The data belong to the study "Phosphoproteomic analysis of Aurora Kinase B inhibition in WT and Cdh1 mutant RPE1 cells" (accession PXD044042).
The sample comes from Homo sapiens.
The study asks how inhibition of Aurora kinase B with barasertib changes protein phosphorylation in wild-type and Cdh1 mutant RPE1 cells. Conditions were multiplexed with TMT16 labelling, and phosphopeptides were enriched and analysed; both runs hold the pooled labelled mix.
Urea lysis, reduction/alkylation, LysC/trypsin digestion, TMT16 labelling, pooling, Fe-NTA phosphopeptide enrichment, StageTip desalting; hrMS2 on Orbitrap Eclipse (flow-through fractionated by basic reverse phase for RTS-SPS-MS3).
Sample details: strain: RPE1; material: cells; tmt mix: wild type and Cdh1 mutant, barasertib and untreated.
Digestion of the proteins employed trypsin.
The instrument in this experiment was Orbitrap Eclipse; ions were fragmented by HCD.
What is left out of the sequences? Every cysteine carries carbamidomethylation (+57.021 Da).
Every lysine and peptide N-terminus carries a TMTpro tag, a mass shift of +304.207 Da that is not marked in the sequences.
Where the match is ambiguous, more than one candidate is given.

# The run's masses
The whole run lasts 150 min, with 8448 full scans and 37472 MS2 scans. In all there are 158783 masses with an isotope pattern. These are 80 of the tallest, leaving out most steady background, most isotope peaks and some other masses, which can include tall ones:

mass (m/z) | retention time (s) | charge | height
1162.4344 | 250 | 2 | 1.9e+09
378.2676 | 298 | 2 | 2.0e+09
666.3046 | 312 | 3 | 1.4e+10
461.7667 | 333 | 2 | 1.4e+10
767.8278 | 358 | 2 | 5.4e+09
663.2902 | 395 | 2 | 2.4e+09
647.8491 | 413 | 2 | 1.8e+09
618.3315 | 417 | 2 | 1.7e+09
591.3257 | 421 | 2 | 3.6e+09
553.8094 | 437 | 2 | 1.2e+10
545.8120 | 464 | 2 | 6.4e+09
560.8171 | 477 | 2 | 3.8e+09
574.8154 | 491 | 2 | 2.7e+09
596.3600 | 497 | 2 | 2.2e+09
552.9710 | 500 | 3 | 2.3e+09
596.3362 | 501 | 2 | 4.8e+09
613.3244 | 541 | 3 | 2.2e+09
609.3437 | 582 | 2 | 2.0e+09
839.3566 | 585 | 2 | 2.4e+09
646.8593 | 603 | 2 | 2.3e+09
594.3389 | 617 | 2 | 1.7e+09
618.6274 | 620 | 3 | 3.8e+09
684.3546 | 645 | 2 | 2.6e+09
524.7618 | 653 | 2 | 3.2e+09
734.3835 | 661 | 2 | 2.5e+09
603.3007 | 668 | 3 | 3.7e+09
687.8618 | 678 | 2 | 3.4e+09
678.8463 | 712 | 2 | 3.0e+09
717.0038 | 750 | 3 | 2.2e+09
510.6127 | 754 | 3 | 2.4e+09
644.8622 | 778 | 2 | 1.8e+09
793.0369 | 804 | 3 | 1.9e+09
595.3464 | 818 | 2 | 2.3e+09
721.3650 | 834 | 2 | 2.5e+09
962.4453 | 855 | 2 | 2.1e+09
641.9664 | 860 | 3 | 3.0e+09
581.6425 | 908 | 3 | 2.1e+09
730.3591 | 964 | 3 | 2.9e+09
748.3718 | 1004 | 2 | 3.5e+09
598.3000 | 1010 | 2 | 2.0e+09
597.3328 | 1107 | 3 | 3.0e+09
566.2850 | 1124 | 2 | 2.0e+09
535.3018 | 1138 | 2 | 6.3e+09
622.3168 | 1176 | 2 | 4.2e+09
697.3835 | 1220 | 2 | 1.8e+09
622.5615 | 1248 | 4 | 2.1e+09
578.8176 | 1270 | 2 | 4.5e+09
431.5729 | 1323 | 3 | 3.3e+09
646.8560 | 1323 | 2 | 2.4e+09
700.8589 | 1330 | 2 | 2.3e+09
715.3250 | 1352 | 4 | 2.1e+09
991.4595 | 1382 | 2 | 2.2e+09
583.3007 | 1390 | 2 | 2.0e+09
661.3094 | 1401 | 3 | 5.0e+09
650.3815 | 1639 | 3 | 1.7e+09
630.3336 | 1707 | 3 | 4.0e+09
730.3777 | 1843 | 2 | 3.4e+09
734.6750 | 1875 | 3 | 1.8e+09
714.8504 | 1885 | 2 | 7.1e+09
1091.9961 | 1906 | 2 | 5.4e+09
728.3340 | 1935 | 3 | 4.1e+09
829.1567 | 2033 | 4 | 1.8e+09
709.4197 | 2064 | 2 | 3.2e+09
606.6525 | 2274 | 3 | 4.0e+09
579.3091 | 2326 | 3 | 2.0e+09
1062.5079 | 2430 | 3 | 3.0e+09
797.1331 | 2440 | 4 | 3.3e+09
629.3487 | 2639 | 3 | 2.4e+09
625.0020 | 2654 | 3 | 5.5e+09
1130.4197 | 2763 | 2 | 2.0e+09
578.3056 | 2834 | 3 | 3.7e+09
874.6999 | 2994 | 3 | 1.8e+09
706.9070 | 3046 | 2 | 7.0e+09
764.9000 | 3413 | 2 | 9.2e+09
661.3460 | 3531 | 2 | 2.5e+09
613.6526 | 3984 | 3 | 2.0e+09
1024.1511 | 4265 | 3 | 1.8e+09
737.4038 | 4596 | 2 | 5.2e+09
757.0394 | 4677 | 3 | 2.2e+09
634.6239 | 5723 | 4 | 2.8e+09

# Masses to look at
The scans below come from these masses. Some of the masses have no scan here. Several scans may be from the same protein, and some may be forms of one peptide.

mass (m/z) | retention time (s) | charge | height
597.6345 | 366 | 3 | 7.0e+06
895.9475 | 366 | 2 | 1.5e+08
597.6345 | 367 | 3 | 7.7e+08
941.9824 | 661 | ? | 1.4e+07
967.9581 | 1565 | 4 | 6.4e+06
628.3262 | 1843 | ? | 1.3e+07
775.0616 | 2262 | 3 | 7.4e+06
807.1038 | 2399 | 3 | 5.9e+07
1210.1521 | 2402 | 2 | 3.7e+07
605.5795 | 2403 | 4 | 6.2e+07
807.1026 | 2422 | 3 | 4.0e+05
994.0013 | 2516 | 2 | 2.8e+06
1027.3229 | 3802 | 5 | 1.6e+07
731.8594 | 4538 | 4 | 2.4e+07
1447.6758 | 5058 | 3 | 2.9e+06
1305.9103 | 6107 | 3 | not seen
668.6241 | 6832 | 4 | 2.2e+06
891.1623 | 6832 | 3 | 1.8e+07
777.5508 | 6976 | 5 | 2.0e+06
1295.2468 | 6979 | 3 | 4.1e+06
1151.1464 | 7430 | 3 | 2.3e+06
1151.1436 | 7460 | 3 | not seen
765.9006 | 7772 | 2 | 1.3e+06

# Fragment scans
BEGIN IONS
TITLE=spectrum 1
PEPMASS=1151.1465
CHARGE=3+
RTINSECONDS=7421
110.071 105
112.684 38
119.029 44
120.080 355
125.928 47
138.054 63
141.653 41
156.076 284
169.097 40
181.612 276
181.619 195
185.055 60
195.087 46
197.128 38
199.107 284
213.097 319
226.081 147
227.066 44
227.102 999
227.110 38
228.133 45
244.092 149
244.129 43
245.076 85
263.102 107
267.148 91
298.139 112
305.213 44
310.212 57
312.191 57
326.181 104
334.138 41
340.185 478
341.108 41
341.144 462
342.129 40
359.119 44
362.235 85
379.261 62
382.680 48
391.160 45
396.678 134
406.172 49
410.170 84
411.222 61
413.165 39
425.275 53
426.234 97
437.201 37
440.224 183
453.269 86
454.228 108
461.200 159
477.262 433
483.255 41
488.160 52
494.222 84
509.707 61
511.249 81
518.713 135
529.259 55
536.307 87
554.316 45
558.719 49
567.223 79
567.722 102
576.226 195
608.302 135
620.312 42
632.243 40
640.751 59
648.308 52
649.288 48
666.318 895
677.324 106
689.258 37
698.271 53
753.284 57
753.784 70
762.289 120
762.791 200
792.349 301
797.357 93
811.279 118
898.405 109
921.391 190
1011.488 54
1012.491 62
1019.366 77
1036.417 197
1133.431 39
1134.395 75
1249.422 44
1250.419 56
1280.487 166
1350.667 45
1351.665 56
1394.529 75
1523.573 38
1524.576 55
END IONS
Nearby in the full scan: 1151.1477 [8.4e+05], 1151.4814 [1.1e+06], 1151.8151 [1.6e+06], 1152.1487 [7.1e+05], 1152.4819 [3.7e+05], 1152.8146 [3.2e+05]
Peak annotations:
mz,ion
156.076,y1 +H
213.097,y2 +G
326.181,y3 +L
440.224,y4 +N
666.318,y6 +PE
797.357,y7 +M
898.405,y8 +T
1011.488,y9 +I
1350.667,y12 +PEI
362.235,b1 +G
477.262,b2 +D
608.302,b3 +M
1019.366,b6 +S(ph)DE
1134.395,b7 +D
1249.422,b8 +D
195.087,y2-H2O
648.308,y6-H2O
649.288,y6-NH3
677.324,b4-H3PO4
792.349,b5-H3PO4
921.391,b6-H3PO4
1036.417,b7-H3PO4
1280.487,b9-H3PO4
1394.529,b10-H3PO4
1523.573,b11-H3PO4
298.139,int APE
334.138,int FDA
340.185,int PEI
341.108,int DEN-H2O
341.144,int PEN
359.119,int DEN
391.160,int NEF
410.170,int FFD
411.222,int APEI
413.165,int DAPE
453.269,int PEII
454.228,int PENL
488.160,int DENE
511.249,int PENLG
554.316,int PEIIT
110.071,imm H
120.080,imm F
305.213,whole tag
1012.491,y9 M+1
1250.419,b8 M+1
1351.665,y12 M+1
1524.576,b11-H3PO4 M+1
Suggested sequence: GDMS(ph)DEDDENEFFDAPEIITMPENLGH
Est. probability: 99%

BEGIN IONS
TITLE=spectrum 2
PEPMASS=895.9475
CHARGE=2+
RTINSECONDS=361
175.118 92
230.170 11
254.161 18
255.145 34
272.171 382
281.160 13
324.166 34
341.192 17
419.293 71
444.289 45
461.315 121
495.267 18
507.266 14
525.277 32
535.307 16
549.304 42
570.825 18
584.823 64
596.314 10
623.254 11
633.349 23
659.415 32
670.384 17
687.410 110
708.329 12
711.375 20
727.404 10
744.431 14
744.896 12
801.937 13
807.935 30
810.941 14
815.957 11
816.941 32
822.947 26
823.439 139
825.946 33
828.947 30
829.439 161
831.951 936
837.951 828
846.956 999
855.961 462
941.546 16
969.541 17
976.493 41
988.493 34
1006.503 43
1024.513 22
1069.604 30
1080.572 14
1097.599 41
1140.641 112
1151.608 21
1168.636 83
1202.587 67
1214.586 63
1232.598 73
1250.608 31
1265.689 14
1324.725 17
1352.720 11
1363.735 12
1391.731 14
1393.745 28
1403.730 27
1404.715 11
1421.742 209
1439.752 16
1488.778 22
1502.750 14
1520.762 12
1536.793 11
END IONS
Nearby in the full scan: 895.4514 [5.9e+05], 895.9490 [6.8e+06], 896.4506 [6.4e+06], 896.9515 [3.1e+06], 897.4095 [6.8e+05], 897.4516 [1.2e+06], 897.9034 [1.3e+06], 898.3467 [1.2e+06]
Peak annotations:
mz,ion
175.118,y1 +R
272.171,y2 +P
623.254,y5 +PSS(ph)
461.315,b1 +R
687.410,b3 +PE
744.431,b4 +G
969.541,b7 +PGA
1097.599,b8 +Q
549.304,b8(2+)
1168.636,b9 +A
584.823,b9(2+)
1265.689,b10 +P
633.349,b10(2+)
1352.720,b11 +S
254.161,y2-H2O
255.145,y2-NH3
341.192,y3-H3PO4
525.277,y5-H3PO4
596.314,y6-H3PO4
1006.503,y11-H3PO4
1232.598,y13-H3PO4
670.384,b3-NH3
727.404,b4-NH3
1080.572,b8-NH3
1151.608,b9-NH3
1421.742,b12-H3PO4
711.375,b12-H3PO4(2+)
659.415,a3
941.546,a7
1069.604,a8
1140.641,a9
1324.725,a11
846.956,precursor-H3PO4(2+)
Suggested sequence: RPEGPGAQAPSS(ph)PR
Est. probability: 99%

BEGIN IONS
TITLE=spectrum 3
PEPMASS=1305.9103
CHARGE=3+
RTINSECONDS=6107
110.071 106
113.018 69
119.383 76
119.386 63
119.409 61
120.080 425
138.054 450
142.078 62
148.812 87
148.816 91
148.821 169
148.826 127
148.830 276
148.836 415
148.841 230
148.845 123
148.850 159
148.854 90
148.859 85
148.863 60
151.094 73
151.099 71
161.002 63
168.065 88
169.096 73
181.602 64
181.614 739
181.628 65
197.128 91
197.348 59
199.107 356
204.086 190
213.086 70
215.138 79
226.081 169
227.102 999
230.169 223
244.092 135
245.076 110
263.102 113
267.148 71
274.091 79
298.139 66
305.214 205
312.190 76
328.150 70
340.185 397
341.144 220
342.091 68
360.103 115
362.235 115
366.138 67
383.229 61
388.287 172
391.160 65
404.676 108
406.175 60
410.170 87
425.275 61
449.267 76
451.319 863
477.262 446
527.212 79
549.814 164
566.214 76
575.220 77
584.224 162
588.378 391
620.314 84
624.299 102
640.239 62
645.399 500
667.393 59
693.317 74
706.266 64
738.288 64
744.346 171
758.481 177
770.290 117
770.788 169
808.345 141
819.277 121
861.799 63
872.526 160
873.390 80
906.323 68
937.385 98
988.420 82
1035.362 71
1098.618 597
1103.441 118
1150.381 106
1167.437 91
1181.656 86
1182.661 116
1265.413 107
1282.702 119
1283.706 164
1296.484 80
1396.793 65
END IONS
Peak annotations:
mz,ion
451.319,y1 +K
588.378,y2 +H
645.399,y3 +G
758.481,y4 +L
872.526,y5 +N
1098.618,y7 +PE
549.814,y7(2+)
362.235,b1 +G
477.262,b2 +D
624.299,b3 +M(ox)
906.323,b5 +S(ph)D
1035.362,b6 +E
1150.381,b7 +D
1265.413,b8 +D
1181.656,y8-CH4SO
1282.702,y9-CH4SO
693.317,b4-H3PO4
808.345,b5-H3PO4
937.385,b6-H3PO4
1167.437,b8-H3PO4
1296.484,b9-H3PO4
449.267,a2
298.139,int APE
340.185,int PEI
341.144,int PEN
342.091,int DED-H2O
360.103,int DED
391.160,int NEF
410.170,int FFD
110.071,imm H
120.080,imm F
305.214,whole tag
1182.661,y8-CH4SO M+1
1283.706,y9-CH4SO M+1
Suggested sequence: GDM(ox)S(ph)DEDDENEFFDAPEIITM(ox)PENLGHK
Est. probability: 99%

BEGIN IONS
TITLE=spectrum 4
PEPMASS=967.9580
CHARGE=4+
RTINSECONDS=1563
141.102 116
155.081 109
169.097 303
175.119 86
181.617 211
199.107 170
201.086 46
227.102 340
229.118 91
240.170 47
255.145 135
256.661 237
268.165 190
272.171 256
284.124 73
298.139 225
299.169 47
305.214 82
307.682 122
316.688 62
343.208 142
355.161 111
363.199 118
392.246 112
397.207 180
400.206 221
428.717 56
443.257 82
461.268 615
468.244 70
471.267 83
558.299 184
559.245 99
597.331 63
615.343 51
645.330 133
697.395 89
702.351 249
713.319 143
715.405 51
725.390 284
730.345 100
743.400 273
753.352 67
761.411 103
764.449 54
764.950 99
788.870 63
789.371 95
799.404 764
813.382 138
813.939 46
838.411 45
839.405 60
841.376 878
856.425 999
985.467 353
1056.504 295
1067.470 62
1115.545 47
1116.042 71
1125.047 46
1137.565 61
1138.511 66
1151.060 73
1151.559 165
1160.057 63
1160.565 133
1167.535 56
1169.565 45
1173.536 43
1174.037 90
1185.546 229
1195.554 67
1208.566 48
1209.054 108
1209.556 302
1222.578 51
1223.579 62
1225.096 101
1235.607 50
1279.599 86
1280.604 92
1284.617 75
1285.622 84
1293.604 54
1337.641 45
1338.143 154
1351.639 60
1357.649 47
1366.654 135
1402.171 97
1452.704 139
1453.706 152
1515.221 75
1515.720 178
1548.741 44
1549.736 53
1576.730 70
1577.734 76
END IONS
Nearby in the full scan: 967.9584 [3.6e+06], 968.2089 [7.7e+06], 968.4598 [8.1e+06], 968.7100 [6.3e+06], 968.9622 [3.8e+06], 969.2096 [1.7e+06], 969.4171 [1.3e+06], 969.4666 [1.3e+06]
Peak annotations:
mz,ion
175.119,y1 +R
272.171,y2 +P
343.208,y3 +A
471.267,y4 +Q
558.299,y5 +S
645.330,y6 +S
702.351,y7 +G
799.404,y8 +P
400.206,y8(2+)
856.425,y9 +G
428.717,y9(2+)
985.467,y10 +E
1056.504,y11 +A
1185.546,y12 +E
1284.617,y13 +V
1452.704,y15 +PA
1160.565,y23(2+)
1337.641,y27(2+)
392.246,b1 +S
559.245,b2 +S(ph)
713.319,b4 +PG
841.376,b5 +Q
1067.470,b7 +PE
1138.511,b8 +A
1173.536,b20(2+)
1209.054,b21(2+) +A
255.145,y2-NH3
838.411,y9-H2O
839.405,y9-NH3
1167.535,y12-H2O
1151.559,y23-H2O(2+)
1280.604,y26-NH3(2+)
1357.649,y28-NH3(2+)
461.268,b2-H3PO4
615.343,b4-H3PO4
743.400,b5-H3PO4
1160.057,b21-H3PO4(2+)
813.382,a5
141.102,int AP-CO
155.081,int PG
169.097,int AP
199.107,int PE-CO
201.086,int EA
227.102,int PE
229.118,int VE
268.165,int PAV
284.124,int GPE
298.139,int PEA
355.161,int QPE
397.207,int PAVE
468.244,int PAVEA
305.214,whole tag
1174.037,b20(2+) M+1
1209.556,b21(2+) M+1
1285.622,y13 M+1
1453.706,y15 M+1
Suggested sequence: SS(ph)PGQPEAGPEGAQERPSQAAPAVEAEGPGSSQAPR
Est. probability: 98%

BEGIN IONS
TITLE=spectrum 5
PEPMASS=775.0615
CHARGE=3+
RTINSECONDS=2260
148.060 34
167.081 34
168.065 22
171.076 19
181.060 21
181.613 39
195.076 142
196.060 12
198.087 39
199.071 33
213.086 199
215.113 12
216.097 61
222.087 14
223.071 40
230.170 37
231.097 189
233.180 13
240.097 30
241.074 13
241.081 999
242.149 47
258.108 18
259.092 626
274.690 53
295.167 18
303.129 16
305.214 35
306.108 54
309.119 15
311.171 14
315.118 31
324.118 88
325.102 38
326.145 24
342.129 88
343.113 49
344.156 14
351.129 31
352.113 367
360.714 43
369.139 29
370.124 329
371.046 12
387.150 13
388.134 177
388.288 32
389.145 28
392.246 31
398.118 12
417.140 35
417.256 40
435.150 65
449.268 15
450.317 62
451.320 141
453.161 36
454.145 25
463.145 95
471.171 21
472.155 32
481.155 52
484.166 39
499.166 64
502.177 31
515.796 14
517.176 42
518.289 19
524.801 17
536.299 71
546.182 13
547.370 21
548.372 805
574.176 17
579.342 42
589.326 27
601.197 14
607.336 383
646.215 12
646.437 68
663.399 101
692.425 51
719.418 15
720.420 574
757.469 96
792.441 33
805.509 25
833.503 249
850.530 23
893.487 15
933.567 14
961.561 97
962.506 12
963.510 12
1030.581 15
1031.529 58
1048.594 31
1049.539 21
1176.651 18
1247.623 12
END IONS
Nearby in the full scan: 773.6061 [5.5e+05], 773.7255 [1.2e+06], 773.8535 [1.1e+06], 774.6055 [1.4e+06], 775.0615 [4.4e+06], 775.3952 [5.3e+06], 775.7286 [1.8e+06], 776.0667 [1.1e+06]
Peak annotations:
mz,ion
451.320,y1 +K
548.372,y2 +P
274.690,y2(2+)
663.399,y3 +D
792.441,y4 +E
893.487,y5 +T
392.246,b1 +S
449.268,b2 +G
536.299,b3 +S
607.336,b4 +A
720.420,b5 +L
833.503,b6 +L
961.561,b7 +Q
1048.594,b8 +S
1176.651,b9 +Q
962.506,y6-H3PO4
1049.539,y7-H3PO4
518.289,b3-H2O
589.326,b4-H2O
1030.581,b8-H2O
579.342,a4
692.425,a5
805.509,a6
933.567,a7
198.087,int GSA-H2O
216.097,int GSA
303.129,int SQS
324.118,int EDP-H2O
326.145,int QSQ-H2O
342.129,int EDP
344.156,int QSQ
305.214,whole tag
963.510,y6-H3PO4 M+1
Suggested sequence: SGSALLQSQSS(ph)TEDPK
Est. probability: 55%
Lower-ranked matches: SGSALLQSQS(ph)STEDPK, probability 40%
These differ only in where the modification sits.

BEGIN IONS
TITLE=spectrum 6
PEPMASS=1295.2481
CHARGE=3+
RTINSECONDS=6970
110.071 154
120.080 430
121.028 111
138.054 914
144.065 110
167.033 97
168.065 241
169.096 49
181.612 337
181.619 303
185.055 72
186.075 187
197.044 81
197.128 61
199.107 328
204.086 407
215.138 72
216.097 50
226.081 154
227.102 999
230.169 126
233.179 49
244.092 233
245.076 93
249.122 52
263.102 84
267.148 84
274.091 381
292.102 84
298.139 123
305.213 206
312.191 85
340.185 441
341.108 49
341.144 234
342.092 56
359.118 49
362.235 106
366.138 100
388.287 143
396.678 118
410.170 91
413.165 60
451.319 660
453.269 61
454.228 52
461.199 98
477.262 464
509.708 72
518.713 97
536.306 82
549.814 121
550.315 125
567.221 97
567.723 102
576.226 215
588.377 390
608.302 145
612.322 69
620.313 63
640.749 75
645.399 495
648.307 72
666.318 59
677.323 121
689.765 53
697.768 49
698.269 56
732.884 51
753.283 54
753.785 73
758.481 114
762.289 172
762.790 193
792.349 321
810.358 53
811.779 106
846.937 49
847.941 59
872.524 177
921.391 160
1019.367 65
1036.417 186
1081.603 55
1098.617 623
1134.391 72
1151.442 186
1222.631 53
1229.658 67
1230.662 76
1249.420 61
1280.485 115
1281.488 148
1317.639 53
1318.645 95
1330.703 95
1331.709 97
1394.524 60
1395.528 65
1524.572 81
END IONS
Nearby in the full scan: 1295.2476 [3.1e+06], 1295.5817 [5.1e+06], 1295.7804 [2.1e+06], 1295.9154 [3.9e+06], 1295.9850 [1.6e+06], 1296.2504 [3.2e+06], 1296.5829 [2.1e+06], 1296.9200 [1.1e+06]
Relative to scan 3, the neutral mass is about 31.99 Da lighter. Recurring here: that scan's b2, y1, y2, y3, y4, y5, y7 and y7(2+).
Peak annotations:
mz,ion
451.319,y1 +K
588.377,y2 +H
645.399,y3 +G
758.481,y4 +L
872.524,y5 +N
1098.617,y7 +PE
549.814,y7(2+)
1229.658,y8 +M
1330.703,y9 +T
362.235,b1 +G
477.262,b2 +D
608.302,b3 +M
1019.367,b6 +S(ph)DE
1134.391,b7 +D
1249.420,b8 +D
677.323,b4-H3PO4
792.349,b5-H3PO4
921.391,b6-H3PO4
1036.417,b7-H3PO4
1151.442,b8-H3PO4
1280.485,b9-H3PO4
1394.524,b10-H3PO4
298.139,int APE
340.185,int PEI
341.108,int DEN-H2O
341.144,int PEN
359.118,int DEN
410.170,int FFD
413.165,int DAPE
453.269,int PEII
454.228,int PENL
648.307,int PENLGH
110.071,imm H
120.080,imm F
305.213,whole tag
550.315,y7(2+) M+1
1230.662,y8 M+1
1281.488,b9-H3PO4 M+1
1331.709,y9 M+1
1395.528,b10-H3PO4 M+1
Suggested sequence: GDMS(ph)DEDDENEFFDAPEIITMPENLGHK
Est. probability: 99%

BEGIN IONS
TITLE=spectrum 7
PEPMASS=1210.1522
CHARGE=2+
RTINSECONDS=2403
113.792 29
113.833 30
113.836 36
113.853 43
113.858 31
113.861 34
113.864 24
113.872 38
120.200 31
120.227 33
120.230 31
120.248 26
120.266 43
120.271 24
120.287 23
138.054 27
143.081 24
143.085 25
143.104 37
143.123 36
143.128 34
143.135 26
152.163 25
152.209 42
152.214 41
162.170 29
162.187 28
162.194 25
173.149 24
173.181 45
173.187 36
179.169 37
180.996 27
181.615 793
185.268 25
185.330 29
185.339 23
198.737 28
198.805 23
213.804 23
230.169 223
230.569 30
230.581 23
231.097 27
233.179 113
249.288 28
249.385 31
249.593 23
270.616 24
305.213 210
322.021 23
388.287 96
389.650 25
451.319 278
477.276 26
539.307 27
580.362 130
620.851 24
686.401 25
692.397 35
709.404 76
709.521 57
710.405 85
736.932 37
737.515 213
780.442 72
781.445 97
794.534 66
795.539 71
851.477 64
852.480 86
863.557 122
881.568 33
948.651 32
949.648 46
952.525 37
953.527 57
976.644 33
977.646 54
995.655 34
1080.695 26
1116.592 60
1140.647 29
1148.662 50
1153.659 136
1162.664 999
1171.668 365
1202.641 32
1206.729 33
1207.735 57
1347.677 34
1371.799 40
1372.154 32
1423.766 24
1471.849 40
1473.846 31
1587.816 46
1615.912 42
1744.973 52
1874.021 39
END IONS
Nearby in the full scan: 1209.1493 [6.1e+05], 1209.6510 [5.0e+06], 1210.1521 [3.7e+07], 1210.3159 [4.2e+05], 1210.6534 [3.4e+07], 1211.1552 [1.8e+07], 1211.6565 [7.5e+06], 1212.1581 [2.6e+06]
Peak annotations:
mz,ion
451.319,y1 +K
580.362,y2 +E
709.404,y3 +E
780.442,y4 +A
851.477,y5 +A
952.525,y6 +T
737.515,b1 +K
794.534,b2 +G
881.568,b3 +S
863.557,b3-H2O
976.644,b4-H2O
1206.729,b6-H3PO4
709.521,a1
305.213,whole tag
Suggested sequence: KGSIT(ph)EYTAAEEK
Est. probability: 50%
Lower-ranked matches: KGSITEY(ph)TAAEEK, probability 25%; KGS(ph)ITEYTAAEEK, probability 20%
These differ only in where the modification sits.

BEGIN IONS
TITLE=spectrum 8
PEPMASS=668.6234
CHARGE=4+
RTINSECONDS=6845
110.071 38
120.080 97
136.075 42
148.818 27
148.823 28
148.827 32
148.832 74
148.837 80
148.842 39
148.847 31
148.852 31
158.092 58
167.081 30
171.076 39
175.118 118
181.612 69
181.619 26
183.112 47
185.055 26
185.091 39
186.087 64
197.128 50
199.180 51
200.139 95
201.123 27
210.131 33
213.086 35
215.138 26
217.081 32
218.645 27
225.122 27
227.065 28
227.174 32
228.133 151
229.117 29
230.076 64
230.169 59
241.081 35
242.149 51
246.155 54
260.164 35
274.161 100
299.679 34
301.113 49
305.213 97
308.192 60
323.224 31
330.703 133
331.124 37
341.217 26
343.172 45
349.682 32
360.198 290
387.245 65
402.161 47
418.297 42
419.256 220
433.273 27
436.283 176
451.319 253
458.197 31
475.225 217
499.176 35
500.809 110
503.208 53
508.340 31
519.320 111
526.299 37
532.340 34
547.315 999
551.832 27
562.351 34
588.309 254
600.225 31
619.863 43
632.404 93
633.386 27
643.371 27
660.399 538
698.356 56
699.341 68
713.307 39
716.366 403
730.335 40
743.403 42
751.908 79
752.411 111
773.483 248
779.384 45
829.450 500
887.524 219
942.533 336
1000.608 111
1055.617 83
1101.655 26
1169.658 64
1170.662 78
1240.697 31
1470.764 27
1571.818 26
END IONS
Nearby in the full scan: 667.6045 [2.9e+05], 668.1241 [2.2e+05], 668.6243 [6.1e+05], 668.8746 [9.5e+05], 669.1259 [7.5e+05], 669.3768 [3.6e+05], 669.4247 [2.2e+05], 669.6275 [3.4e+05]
Peak annotations:
mz,ion
175.118,y1 +R
246.155,y2 +A
360.198,y3 +N
475.225,y4 +D
588.309,y5 +I
716.366,y6 +Q
829.450,y7 +L
942.533,y8 +L
1055.617,y9 +I
1169.658,y10 +N
1240.697,y11 +A
419.256,b1 +N
547.315,b2 +Q
660.399,b3 +I
773.483,b4 +L
887.524,b5 +N
1000.608,b6 +L
1101.655,b7 +T
158.092,y1-NH3
343.172,y3-NH3
458.197,y4-NH3
698.356,y6-H2O
699.341,y6-NH3
349.682,y6-H2O(2+)
643.371,b3-NH3
519.320,a2
632.404,a3
186.087,int NA
197.128,int LT-H2O
199.180,int IL-CO
200.139,int LN-CO
201.123,int ID-CO
215.138,int LT
217.081,int TD
227.174,int IL
228.133,int LN
229.117,int ID
230.076,int DN
242.149,int QI
301.113,int DNA
331.124,int TDN
341.217,int ILN
402.161,int TDNA
305.213,whole tag
1170.662,y10 M+1
Suggested sequence: NQILNLTTDNANILLQIDNAR
Est. probability: 99%

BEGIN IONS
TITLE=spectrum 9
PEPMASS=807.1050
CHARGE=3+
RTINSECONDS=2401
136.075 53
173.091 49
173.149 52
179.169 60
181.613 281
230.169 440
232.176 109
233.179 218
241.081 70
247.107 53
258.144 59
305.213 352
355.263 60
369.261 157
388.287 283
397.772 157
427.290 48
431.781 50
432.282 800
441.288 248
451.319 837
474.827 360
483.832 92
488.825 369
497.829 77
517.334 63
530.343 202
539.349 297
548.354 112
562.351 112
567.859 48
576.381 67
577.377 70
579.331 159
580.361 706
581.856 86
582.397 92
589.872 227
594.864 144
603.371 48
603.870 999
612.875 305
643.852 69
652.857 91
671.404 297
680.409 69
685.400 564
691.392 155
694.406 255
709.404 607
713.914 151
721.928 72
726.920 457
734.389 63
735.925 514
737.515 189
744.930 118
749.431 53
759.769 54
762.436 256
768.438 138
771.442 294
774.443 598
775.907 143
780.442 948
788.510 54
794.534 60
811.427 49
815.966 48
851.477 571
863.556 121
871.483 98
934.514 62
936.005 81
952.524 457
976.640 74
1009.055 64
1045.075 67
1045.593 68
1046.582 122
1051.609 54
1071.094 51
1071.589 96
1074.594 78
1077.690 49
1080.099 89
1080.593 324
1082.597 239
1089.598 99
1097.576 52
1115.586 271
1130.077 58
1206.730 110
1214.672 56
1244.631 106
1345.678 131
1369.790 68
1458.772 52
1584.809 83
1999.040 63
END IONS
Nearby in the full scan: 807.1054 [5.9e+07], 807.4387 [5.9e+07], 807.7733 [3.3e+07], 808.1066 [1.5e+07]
Peak annotations:
mz,ion
451.319,y1 +K
580.361,y2 +E
709.404,y3 +E
780.442,y4 +A
851.477,y5 +A
952.524,y6 +T
1115.586,y7 +Y
1244.631,y8 +E
1345.678,y9 +T
1458.772,y10 +I
737.515,b1 +K
369.261,b1(2+)
794.534,b2 +G
397.772,b2(2+)
652.857,b6(2+)
734.389,b7(2+) +Y
562.351,y2-H2O
691.392,y3-H2O
762.436,y4-H2O
934.514,y6-H2O
1097.576,y7-H2O
1584.809,y12-H3PO4
863.556,b3-H3PO4
432.282,b3-H3PO4(2+)
976.640,b4-H3PO4
488.825,b4-H3PO4(2+)
1077.690,b5-H3PO4
539.349,b5-H3PO4(2+)
579.331,b5-H2O(2+)
1206.730,b6-H3PO4
603.870,b6-H3PO4(2+)
643.852,b6-H2O(2+)
1369.790,b7-H3PO4
685.400,b7-H3PO4(2+)
735.925,b8-H3PO4(2+)
775.907,b8-H2O(2+)
771.442,b9-H3PO4(2+)
811.427,b9-H2O(2+)
871.483,b11-H3PO4(2+)
936.005,b12-H3PO4(2+)
774.443,precursor-H3PO4(3+)
173.091,int TA
136.075,imm Y
305.213,whole tag
Suggested sequence: KGS(ph)ITEYTAAEEK
Est. probability: 98%

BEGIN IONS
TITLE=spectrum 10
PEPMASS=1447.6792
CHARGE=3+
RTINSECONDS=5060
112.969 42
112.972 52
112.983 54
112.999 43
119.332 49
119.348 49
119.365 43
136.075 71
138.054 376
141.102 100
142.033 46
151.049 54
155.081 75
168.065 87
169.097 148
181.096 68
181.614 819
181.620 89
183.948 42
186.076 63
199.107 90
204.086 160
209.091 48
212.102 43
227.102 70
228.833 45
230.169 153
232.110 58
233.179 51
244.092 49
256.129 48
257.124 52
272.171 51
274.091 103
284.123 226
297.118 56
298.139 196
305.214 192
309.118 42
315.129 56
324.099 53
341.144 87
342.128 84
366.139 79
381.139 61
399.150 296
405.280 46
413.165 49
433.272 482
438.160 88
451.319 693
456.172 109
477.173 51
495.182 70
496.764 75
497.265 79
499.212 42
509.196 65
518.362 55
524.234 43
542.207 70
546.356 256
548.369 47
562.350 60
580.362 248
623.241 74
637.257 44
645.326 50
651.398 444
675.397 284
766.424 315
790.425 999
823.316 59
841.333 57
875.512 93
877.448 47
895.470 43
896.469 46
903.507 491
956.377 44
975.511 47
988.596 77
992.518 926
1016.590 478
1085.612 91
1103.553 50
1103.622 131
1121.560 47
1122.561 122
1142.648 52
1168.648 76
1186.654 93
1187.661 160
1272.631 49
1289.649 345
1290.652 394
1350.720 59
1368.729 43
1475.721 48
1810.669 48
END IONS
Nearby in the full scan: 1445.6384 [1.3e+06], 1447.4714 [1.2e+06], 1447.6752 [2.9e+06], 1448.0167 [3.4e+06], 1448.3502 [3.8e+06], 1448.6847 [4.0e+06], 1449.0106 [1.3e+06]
Peak annotations:
mz,ion
451.319,y1 +K
580.362,y2 +E
651.398,y3 +A
766.424,y4 +D
895.470,y5 +E
992.518,y6 +P
496.764,y6(2+)
1121.560,y7 +E
1289.649,y9 +PA
645.326,y9(2+)
1475.721,y11 +GE
433.272,b1 +Q
546.356,b2 +L
675.397,b3 +E
790.425,b4 +D
903.507,b5 +I
1016.590,b6 +L
1103.622,b7 +S
562.350,y2-H2O
877.448,y5-H2O
1103.553,y7-H2O
1272.631,y9-NH3
1085.612,b7-H2O
1186.654,b8-H2O
405.280,a1
518.362,a2
875.512,a5
988.596,a6
141.102,int PA-CO
155.081,int GP
169.097,int PA
199.107,int EP-CO
209.091,int EP-H2O
212.102,int GGP
227.102,int EP
244.092,int DGA
257.124,int GAQ
284.123,int PGE
297.118,int QGE-H2O
298.139,int EPA
315.129,int QGE
324.099,int YC
341.144,int GPGE
342.128,int PED
399.150,int PGED
413.165,int PEDA
456.172,int PGEDG
524.234,int PAEPE
542.207,int PEDAE
136.075,imm Y
305.214,whole tag
497.265,y6(2+) M+1
896.469,y5 M+1
1290.652,y9 M+1
Suggested sequence: QLEDILSTYCVDNNQGGPGEDGAQGEPAEPEDAEK
Est. probability: 90%

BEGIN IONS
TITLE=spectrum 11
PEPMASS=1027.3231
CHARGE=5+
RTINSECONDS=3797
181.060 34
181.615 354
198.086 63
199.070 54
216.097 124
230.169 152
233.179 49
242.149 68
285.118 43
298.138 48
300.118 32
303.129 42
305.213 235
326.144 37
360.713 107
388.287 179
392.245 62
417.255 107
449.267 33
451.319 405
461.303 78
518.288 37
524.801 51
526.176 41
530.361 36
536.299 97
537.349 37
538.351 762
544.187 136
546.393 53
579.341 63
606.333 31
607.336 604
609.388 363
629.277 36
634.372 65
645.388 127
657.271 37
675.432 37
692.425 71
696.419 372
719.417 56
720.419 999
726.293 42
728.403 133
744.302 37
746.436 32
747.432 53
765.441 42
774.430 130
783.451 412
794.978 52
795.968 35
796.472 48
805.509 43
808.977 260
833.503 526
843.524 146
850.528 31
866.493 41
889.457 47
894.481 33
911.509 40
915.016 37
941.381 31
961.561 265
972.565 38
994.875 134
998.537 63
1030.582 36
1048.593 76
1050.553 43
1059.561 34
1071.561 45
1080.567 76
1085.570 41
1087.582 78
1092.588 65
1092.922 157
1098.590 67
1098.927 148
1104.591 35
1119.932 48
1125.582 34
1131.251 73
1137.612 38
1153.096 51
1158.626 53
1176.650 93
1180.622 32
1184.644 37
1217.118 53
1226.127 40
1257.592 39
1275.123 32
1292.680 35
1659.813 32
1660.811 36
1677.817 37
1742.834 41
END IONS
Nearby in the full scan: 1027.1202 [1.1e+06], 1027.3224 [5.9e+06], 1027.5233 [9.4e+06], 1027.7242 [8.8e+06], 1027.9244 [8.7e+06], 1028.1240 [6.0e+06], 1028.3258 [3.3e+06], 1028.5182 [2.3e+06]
Peak annotations:
mz,ion
451.319,y1 +K
538.351,y2 +S
609.388,y3 +A
696.419,y4 +S
783.451,y5 +S
911.509,y6 +Q
998.537,y7 +S
1085.570,y8 +S
1087.582,y15(2+)
1292.680,y19(2+)
1119.932,y23(3+)
392.245,b1 +S
449.267,b2 +G
536.299,b3 +S
607.336,b4 +A
720.419,b5 +L
833.503,b6 +L
961.561,b7 +Q
1048.593,b8 +S
1176.650,b9 +Q
1275.123,b18(2+)
1131.251,b23(3+)
765.441,y5-H2O
894.481,y6-NH3
518.288,b3-H2O
1030.582,b8-H2O
1677.817,b14-H3PO4
1226.127,b18-H3PO4(2+)
579.341,a4
692.425,a5
805.509,a6
198.086,int QS-H2O
216.097,int QS
242.149,int LQ
285.118,int SQS-H2O
298.138,int EPA
300.118,int PDS
303.129,int SQS
530.361,int PK
544.187,int PDSED
546.393,int LK
645.388,int DPK
657.271,int PDSEDL
675.432,int ELK
774.430,int EDPK
843.524,int PAELK
305.213,whole tag
Suggested sequence: SGSALLQSQSS(ph)TEDPKDEPAELKPDSEDLSSQSSASK
Est. probability: 45%
Lower-ranked matches: SGSALLQSQS(ph)STEDPKDEPAELKPDSEDLSSQSSASK, probability 35%; SGSALLQSQSST(ph)EDPKDEPAELKPDSEDLSSQSSASK, probability 20%
These differ only in where the modification sits.

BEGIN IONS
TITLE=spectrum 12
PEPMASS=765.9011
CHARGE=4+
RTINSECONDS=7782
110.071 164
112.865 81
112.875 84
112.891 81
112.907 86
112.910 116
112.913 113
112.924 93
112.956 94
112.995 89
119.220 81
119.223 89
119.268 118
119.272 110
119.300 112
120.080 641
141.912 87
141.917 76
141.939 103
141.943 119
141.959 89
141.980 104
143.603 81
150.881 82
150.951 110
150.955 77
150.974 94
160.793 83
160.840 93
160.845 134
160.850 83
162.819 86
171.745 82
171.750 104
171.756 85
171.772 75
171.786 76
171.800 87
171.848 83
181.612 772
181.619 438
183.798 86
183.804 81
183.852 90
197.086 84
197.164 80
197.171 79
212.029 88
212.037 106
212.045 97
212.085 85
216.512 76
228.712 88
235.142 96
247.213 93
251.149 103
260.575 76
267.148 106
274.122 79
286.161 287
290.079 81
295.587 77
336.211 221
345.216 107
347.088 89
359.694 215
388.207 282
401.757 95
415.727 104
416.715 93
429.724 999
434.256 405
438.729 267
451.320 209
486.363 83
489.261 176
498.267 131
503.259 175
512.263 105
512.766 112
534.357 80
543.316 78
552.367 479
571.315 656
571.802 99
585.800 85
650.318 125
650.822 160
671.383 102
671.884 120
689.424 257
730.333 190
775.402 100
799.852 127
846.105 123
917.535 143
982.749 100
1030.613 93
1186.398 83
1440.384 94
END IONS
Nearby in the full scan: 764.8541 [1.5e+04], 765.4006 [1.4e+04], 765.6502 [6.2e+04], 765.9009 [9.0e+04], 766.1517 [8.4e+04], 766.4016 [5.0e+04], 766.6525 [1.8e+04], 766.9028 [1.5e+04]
Peak annotations:
mz,ion
451.320,y1 +K
552.367,y2 +T
689.424,y3 +H
345.216,y3(2+)
401.757,y4(2+) +L
917.535,y5 +D
1030.613,y6 +L
434.256,b1 +E
571.315,b2 +H
286.161,b2(2+)
359.694,b3(2+) +F
775.402,b4 +G
388.207,b4(2+)
438.729,b5(2+) +T
512.263,b6(2+) +F
585.800,b7(2+) +F
650.318,b8(2+) +E
730.333,b9(2+) +C
534.357,y2-H2O
336.211,y3-H2O(2+)
671.383,y9-H2O(2+)
671.884,y9-NH3(2+)
429.724,b5-H2O(2+)
503.259,b6-H2O(2+)
543.316,a2
251.149,int LH
274.122,int CL
290.079,int EC
110.071,imm H
120.080,imm F
512.766,b6(2+) M+1
650.822,b8(2+) M+1
Suggested sequence: EHFGTFFECLQESLLDLHTK with an M+1 precursor
Est. probability: 99%

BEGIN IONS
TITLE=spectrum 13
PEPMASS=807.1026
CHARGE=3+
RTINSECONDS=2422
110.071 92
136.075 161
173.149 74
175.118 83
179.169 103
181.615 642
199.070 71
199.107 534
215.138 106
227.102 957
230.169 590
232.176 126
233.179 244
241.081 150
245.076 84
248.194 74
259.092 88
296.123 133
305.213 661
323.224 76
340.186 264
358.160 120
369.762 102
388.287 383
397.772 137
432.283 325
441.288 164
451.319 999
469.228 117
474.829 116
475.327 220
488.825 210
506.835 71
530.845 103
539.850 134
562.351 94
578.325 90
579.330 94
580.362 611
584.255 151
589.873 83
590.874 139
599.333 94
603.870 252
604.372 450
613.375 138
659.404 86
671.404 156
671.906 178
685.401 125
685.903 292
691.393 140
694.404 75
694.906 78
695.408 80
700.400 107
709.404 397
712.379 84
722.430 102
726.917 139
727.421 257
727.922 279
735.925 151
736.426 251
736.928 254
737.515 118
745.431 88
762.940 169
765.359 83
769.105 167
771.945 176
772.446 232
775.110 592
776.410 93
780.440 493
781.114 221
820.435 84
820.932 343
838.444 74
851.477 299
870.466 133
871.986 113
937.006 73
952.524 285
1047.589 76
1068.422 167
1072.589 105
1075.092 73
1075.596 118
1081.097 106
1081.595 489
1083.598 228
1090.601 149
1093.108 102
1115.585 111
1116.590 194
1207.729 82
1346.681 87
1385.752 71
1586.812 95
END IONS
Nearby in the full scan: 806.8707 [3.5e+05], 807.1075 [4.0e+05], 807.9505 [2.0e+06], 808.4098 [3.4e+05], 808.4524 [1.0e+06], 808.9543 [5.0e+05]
Same precursor as scan 9 and at about the same time. Shared peaks include that scan's b2(2+), y1, y2, y3, y4, y5, y6 and y7.
Peak annotations:
mz,ion
451.319,y1 +K
580.362,y2 +E
709.404,y3 +E
780.440,y4 +A
851.477,y5 +A
952.524,y6 +T
1115.585,y7 +Y
737.515,b1 +K
397.772,b2(2+) +G
820.435,b9(2+)
562.351,y2-H2O
691.393,y3-H2O
432.283,b3-H3PO4(2+)
488.825,b4-H3PO4(2+)
579.330,b5-H2O(2+)
603.870,b6-H3PO4(2+)
685.401,b7-H3PO4(2+)
735.925,b8-H3PO4(2+)
136.075,imm Y
305.213,whole tag
736.426,b8-H3PO4(2+) M+1
736.928,b8-H3PO4(2+) M+2
Suggested sequence: KGS(ph)ITEYTAAEEK
Est. probability: 95%
Lower-ranked matches: KGSIT(ph)EYTAAEEK, probability 5%
These differ only in where the modification sits.

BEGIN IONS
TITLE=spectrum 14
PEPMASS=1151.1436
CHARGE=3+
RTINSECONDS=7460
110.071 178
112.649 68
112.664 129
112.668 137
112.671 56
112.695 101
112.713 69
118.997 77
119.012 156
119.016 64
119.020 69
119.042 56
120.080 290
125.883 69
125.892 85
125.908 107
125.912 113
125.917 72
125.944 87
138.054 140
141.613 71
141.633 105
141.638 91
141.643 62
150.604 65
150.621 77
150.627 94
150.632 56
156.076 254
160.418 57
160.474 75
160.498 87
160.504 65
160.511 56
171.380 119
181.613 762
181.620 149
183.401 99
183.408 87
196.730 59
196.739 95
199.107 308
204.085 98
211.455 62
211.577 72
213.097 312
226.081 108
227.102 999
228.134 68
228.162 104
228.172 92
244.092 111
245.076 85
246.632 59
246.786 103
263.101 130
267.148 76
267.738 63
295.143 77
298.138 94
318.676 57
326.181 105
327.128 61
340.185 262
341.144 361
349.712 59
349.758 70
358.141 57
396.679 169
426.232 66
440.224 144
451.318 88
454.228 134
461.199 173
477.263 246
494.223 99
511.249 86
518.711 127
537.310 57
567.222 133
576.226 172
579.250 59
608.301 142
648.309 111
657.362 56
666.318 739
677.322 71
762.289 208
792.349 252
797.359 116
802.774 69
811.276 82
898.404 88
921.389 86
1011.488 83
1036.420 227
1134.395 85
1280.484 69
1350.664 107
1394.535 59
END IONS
The same precursor as scan 1. Shared peaks include scan 1's y2, y3, y4, y6, y7, y8, y9 and y12.
Peak annotations:
mz,ion
156.076,y1 +H
213.097,y2 +G
326.181,y3 +L
440.224,y4 +N
666.318,y6 +PE
797.359,y7 +M
898.404,y8 +T
1011.488,y9 +I
1350.664,y12 +PEI
477.263,b2 +GD
608.301,b3 +M
1134.395,b7
648.309,y6-H2O
677.322,b4-H3PO4
792.349,b5-H3PO4
921.389,b6-H3PO4
1036.420,b7-H3PO4
1280.484,b9-H3PO4
1394.535,b10-H3PO4
298.138,int APE
340.185,int PEI
341.144,int PEN
358.141,int MPE
454.228,int PENL
511.249,int PENLG
110.071,imm H
120.080,imm F
Suggested sequence: GDMS(ph)DEDDENEFFDAPEIITMPENLGH
Est. probability: 99%

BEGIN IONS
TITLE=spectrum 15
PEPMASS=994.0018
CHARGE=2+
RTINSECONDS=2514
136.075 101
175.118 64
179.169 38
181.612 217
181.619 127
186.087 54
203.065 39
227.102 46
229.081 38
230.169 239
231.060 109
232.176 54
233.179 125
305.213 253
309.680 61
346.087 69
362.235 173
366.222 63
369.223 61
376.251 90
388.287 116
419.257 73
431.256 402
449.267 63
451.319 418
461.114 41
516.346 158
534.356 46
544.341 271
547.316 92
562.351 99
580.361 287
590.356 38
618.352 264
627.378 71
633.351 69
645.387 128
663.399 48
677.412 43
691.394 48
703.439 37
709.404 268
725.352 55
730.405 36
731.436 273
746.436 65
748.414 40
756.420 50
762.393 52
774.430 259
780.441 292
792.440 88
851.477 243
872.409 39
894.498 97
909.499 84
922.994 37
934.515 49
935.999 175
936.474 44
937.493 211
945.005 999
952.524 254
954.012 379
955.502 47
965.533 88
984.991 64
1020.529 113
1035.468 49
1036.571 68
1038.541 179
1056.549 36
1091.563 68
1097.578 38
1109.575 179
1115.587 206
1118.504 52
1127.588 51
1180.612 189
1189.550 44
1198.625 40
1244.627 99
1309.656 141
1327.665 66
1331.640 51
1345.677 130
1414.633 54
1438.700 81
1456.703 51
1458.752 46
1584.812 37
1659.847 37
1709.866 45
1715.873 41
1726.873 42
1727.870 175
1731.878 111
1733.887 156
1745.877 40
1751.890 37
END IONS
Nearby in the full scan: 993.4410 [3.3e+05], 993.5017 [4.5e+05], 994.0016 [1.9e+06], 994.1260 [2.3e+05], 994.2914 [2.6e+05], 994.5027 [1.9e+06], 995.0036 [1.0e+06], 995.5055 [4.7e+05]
Compared with scan 13, this peptide measures about 432.30 Da lighter. Shared peaks include that scan's y1, y2, y3, y4, y5, y6 and y7.
Peak annotations:
mz,ion
451.319,y1 +K
580.361,y2 +E
709.404,y3 +E
780.441,y4 +A
851.477,y5 +A
952.524,y6 +T
1115.587,y7 +Y
1244.627,y8 +E
1345.677,y9 +T
1458.752,y10 +I
362.235,b1 +G
872.409,b5
1035.468,b6 +Y
562.351,y2-H2O
691.394,y3-H2O
934.515,y6-H2O
1097.578,y7-H2O
1327.665,y9-H2O
431.256,b2-H3PO4
544.341,b3-H3PO4
645.387,b4-H3PO4
725.352,b4-H2O
774.430,b5-H3PO4
937.493,b6-H3PO4
1038.541,b7-H3PO4
1118.504,b7-H2O
1109.575,b8-H3PO4
1189.550,b8-H2O
1180.612,b9-H3PO4
1309.656,b10-H3PO4
1438.700,b11-H3PO4
945.005,precursor-H3PO4(2+)
984.991,precursor-H2O(2+)
136.075,imm Y
305.213,whole tag
Suggested sequence: GS(ph)ITEYTAAEEK
Est. probability: 99%

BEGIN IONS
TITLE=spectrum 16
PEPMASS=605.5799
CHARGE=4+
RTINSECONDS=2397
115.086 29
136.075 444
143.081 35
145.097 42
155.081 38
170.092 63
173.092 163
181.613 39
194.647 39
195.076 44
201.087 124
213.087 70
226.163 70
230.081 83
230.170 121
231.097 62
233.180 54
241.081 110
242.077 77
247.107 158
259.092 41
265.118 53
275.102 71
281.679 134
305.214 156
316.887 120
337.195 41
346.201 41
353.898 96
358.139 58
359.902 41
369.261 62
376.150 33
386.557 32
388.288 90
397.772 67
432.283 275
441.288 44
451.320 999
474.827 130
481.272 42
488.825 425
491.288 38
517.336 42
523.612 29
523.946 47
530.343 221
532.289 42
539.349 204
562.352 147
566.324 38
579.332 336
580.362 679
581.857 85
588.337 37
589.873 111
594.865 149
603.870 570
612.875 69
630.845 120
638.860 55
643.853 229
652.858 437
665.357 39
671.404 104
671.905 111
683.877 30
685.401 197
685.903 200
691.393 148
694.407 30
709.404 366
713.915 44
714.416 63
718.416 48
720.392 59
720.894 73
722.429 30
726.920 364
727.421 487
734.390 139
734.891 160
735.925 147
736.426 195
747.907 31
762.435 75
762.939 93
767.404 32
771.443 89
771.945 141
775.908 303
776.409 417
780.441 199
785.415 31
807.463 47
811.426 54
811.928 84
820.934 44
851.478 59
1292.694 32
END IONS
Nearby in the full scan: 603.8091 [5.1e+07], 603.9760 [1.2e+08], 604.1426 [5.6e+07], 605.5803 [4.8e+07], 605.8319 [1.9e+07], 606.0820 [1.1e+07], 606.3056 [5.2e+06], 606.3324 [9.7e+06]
Same neutral mass as scan 9, in a different charge state and at about the same time. Recurring here: scan 9's b2(2+), b6(2+), b7(2+), y1, y2, y3, y4 and y5.
Peak annotations:
mz,ion
451.320,y1 +K
226.163,y1(2+)
580.362,y2 +E
709.404,y3 +E
780.441,y4 +A
851.478,y5 +A
369.261,b1(2+) +K
397.772,b2(2+) +G
481.272,b3(2+) +S(ph)
588.337,b5(2+) +IT
652.858,b6(2+) +E
734.390,b7(2+) +Y
562.352,y2-H2O
281.679,y2-H2O(2+)
691.393,y3-H2O
346.201,y3-H2O(2+)
762.435,y4-H2O
432.283,b3-H3PO4(2+)
488.825,b4-H3PO4(2+)
539.349,b5-H3PO4(2+)
579.332,b5-H2O(2+)
603.870,b6-H3PO4(2+)
643.853,b6-H2O(2+)
685.401,b7-H3PO4(2+)
735.925,b8-H3PO4(2+)
775.908,b8-H2O(2+)
771.443,b9-H3PO4(2+)
811.426,b9-H2O(2+)
115.086,int AA-CO
143.081,int AA
145.097,int TA-CO
155.081,int TA-H2O
173.092,int TA
201.087,int AE
213.087,int TE-H2O
231.097,int TE
241.081,int EE-H2O
247.107,int YT-H2O
259.092,int EE
265.118,int YT
136.075,imm Y
305.214,whole tag
685.903,b7-H3PO4(2+) M+1
734.891,b7(2+) M+1
736.426,b8-H3PO4(2+) M+1
771.945,b9-H3PO4(2+) M+1
776.409,b8-H2O(2+) M+1
811.928,b9-H2O(2+) M+1
Suggested sequence: KGS(ph)ITEYTAAEEK
Est. probability: 99%

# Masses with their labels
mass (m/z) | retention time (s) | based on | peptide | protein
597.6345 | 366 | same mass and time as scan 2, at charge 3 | RPEGPGAQAPSS(ph)PR | TXLNA
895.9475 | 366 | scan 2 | RPEGPGAQAPSS(ph)PR | TXLNA
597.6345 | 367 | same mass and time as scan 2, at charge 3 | RPEGPGAQAPSS(ph)PR | TXLNA
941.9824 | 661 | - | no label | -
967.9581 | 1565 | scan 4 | SS(ph)PGQPEAGPEGAQERPSQAAPAVEAEGPGSSQAPR | TXLNA
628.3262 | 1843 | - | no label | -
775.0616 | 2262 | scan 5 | SGSALLQSQSS(ph)TEDPK (site uncertain) | RNF20
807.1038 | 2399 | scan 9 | KGS(ph)ITEYTAAEEK | BNIP2
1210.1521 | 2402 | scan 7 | KGSIT(ph)EYTAAEEK (site uncertain) | BNIP2
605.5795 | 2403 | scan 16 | KGS(ph)ITEYTAAEEK | BNIP2
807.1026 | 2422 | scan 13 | KGS(ph)ITEYTAAEEK (site uncertain) | BNIP2
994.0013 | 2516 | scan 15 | GS(ph)ITEYTAAEEK | BNIP2
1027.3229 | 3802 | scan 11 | SGSALLQSQSS(ph)TEDPKDEPAELKPDSEDLSSQSSASK (site uncertain) | RNF20
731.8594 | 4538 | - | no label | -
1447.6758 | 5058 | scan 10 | QLEDILSTYCVDNNQGGPGEDGAQGEPAEPEDAEK | TXLNA
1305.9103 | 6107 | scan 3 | GDM(ox)S(ph)DEDDENEFFDAPEIITM(ox)PENLGHK | OSBP
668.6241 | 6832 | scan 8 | NQILNLTTDNANILLQIDNAR | KRT10 (or a close relative), a contaminant
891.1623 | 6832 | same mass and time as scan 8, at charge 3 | NQILNLTTDNANILLQIDNAR | KRT10 (or a close relative), a contaminant
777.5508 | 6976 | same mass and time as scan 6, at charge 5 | GDMS(ph)DEDDENEFFDAPEIITMPENLGHK | OSBP
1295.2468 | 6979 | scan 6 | GDMS(ph)DEDDENEFFDAPEIITMPENLGHK | OSBP
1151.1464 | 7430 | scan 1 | GDMS(ph)DEDDENEFFDAPEIITMPENLGH | OSBP
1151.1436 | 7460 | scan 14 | GDMS(ph)DEDDENEFFDAPEIITMPENLGH | OSBP
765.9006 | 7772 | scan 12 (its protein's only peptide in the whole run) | EHFGTFFECLQESLLDLHTK with an M+1 precursor | UTP20 (rests on one peptide)

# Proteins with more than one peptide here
- Scans 1, 3, 6 and 14: 2 peptides of Oxysterol-binding protein 1 (OSBP, P22059). These scans cover residues 348-375 of its 807 residues.
- Scans 2, 4 and 10: 3 peptides of Alpha-taxilin (TXLNA, P40222). These scans cover residues 18-53, 78-112 and 504-517 of its 546 residues.
- Scans 5 and 11: 2 peptides of E3 ubiquitin-protein ligase BRE1A (RNF20, Q5VTR2). These scans cover residues 515-551 of its 975 residues.
- Scans 7, 9, 13, 15 and 16: 2 peptides of BCL2/adenovirus E1B 19 kDa protein-interacting protein 2 (BNIP2, Q12982). These scans cover residues 112-124 of its 314 residues.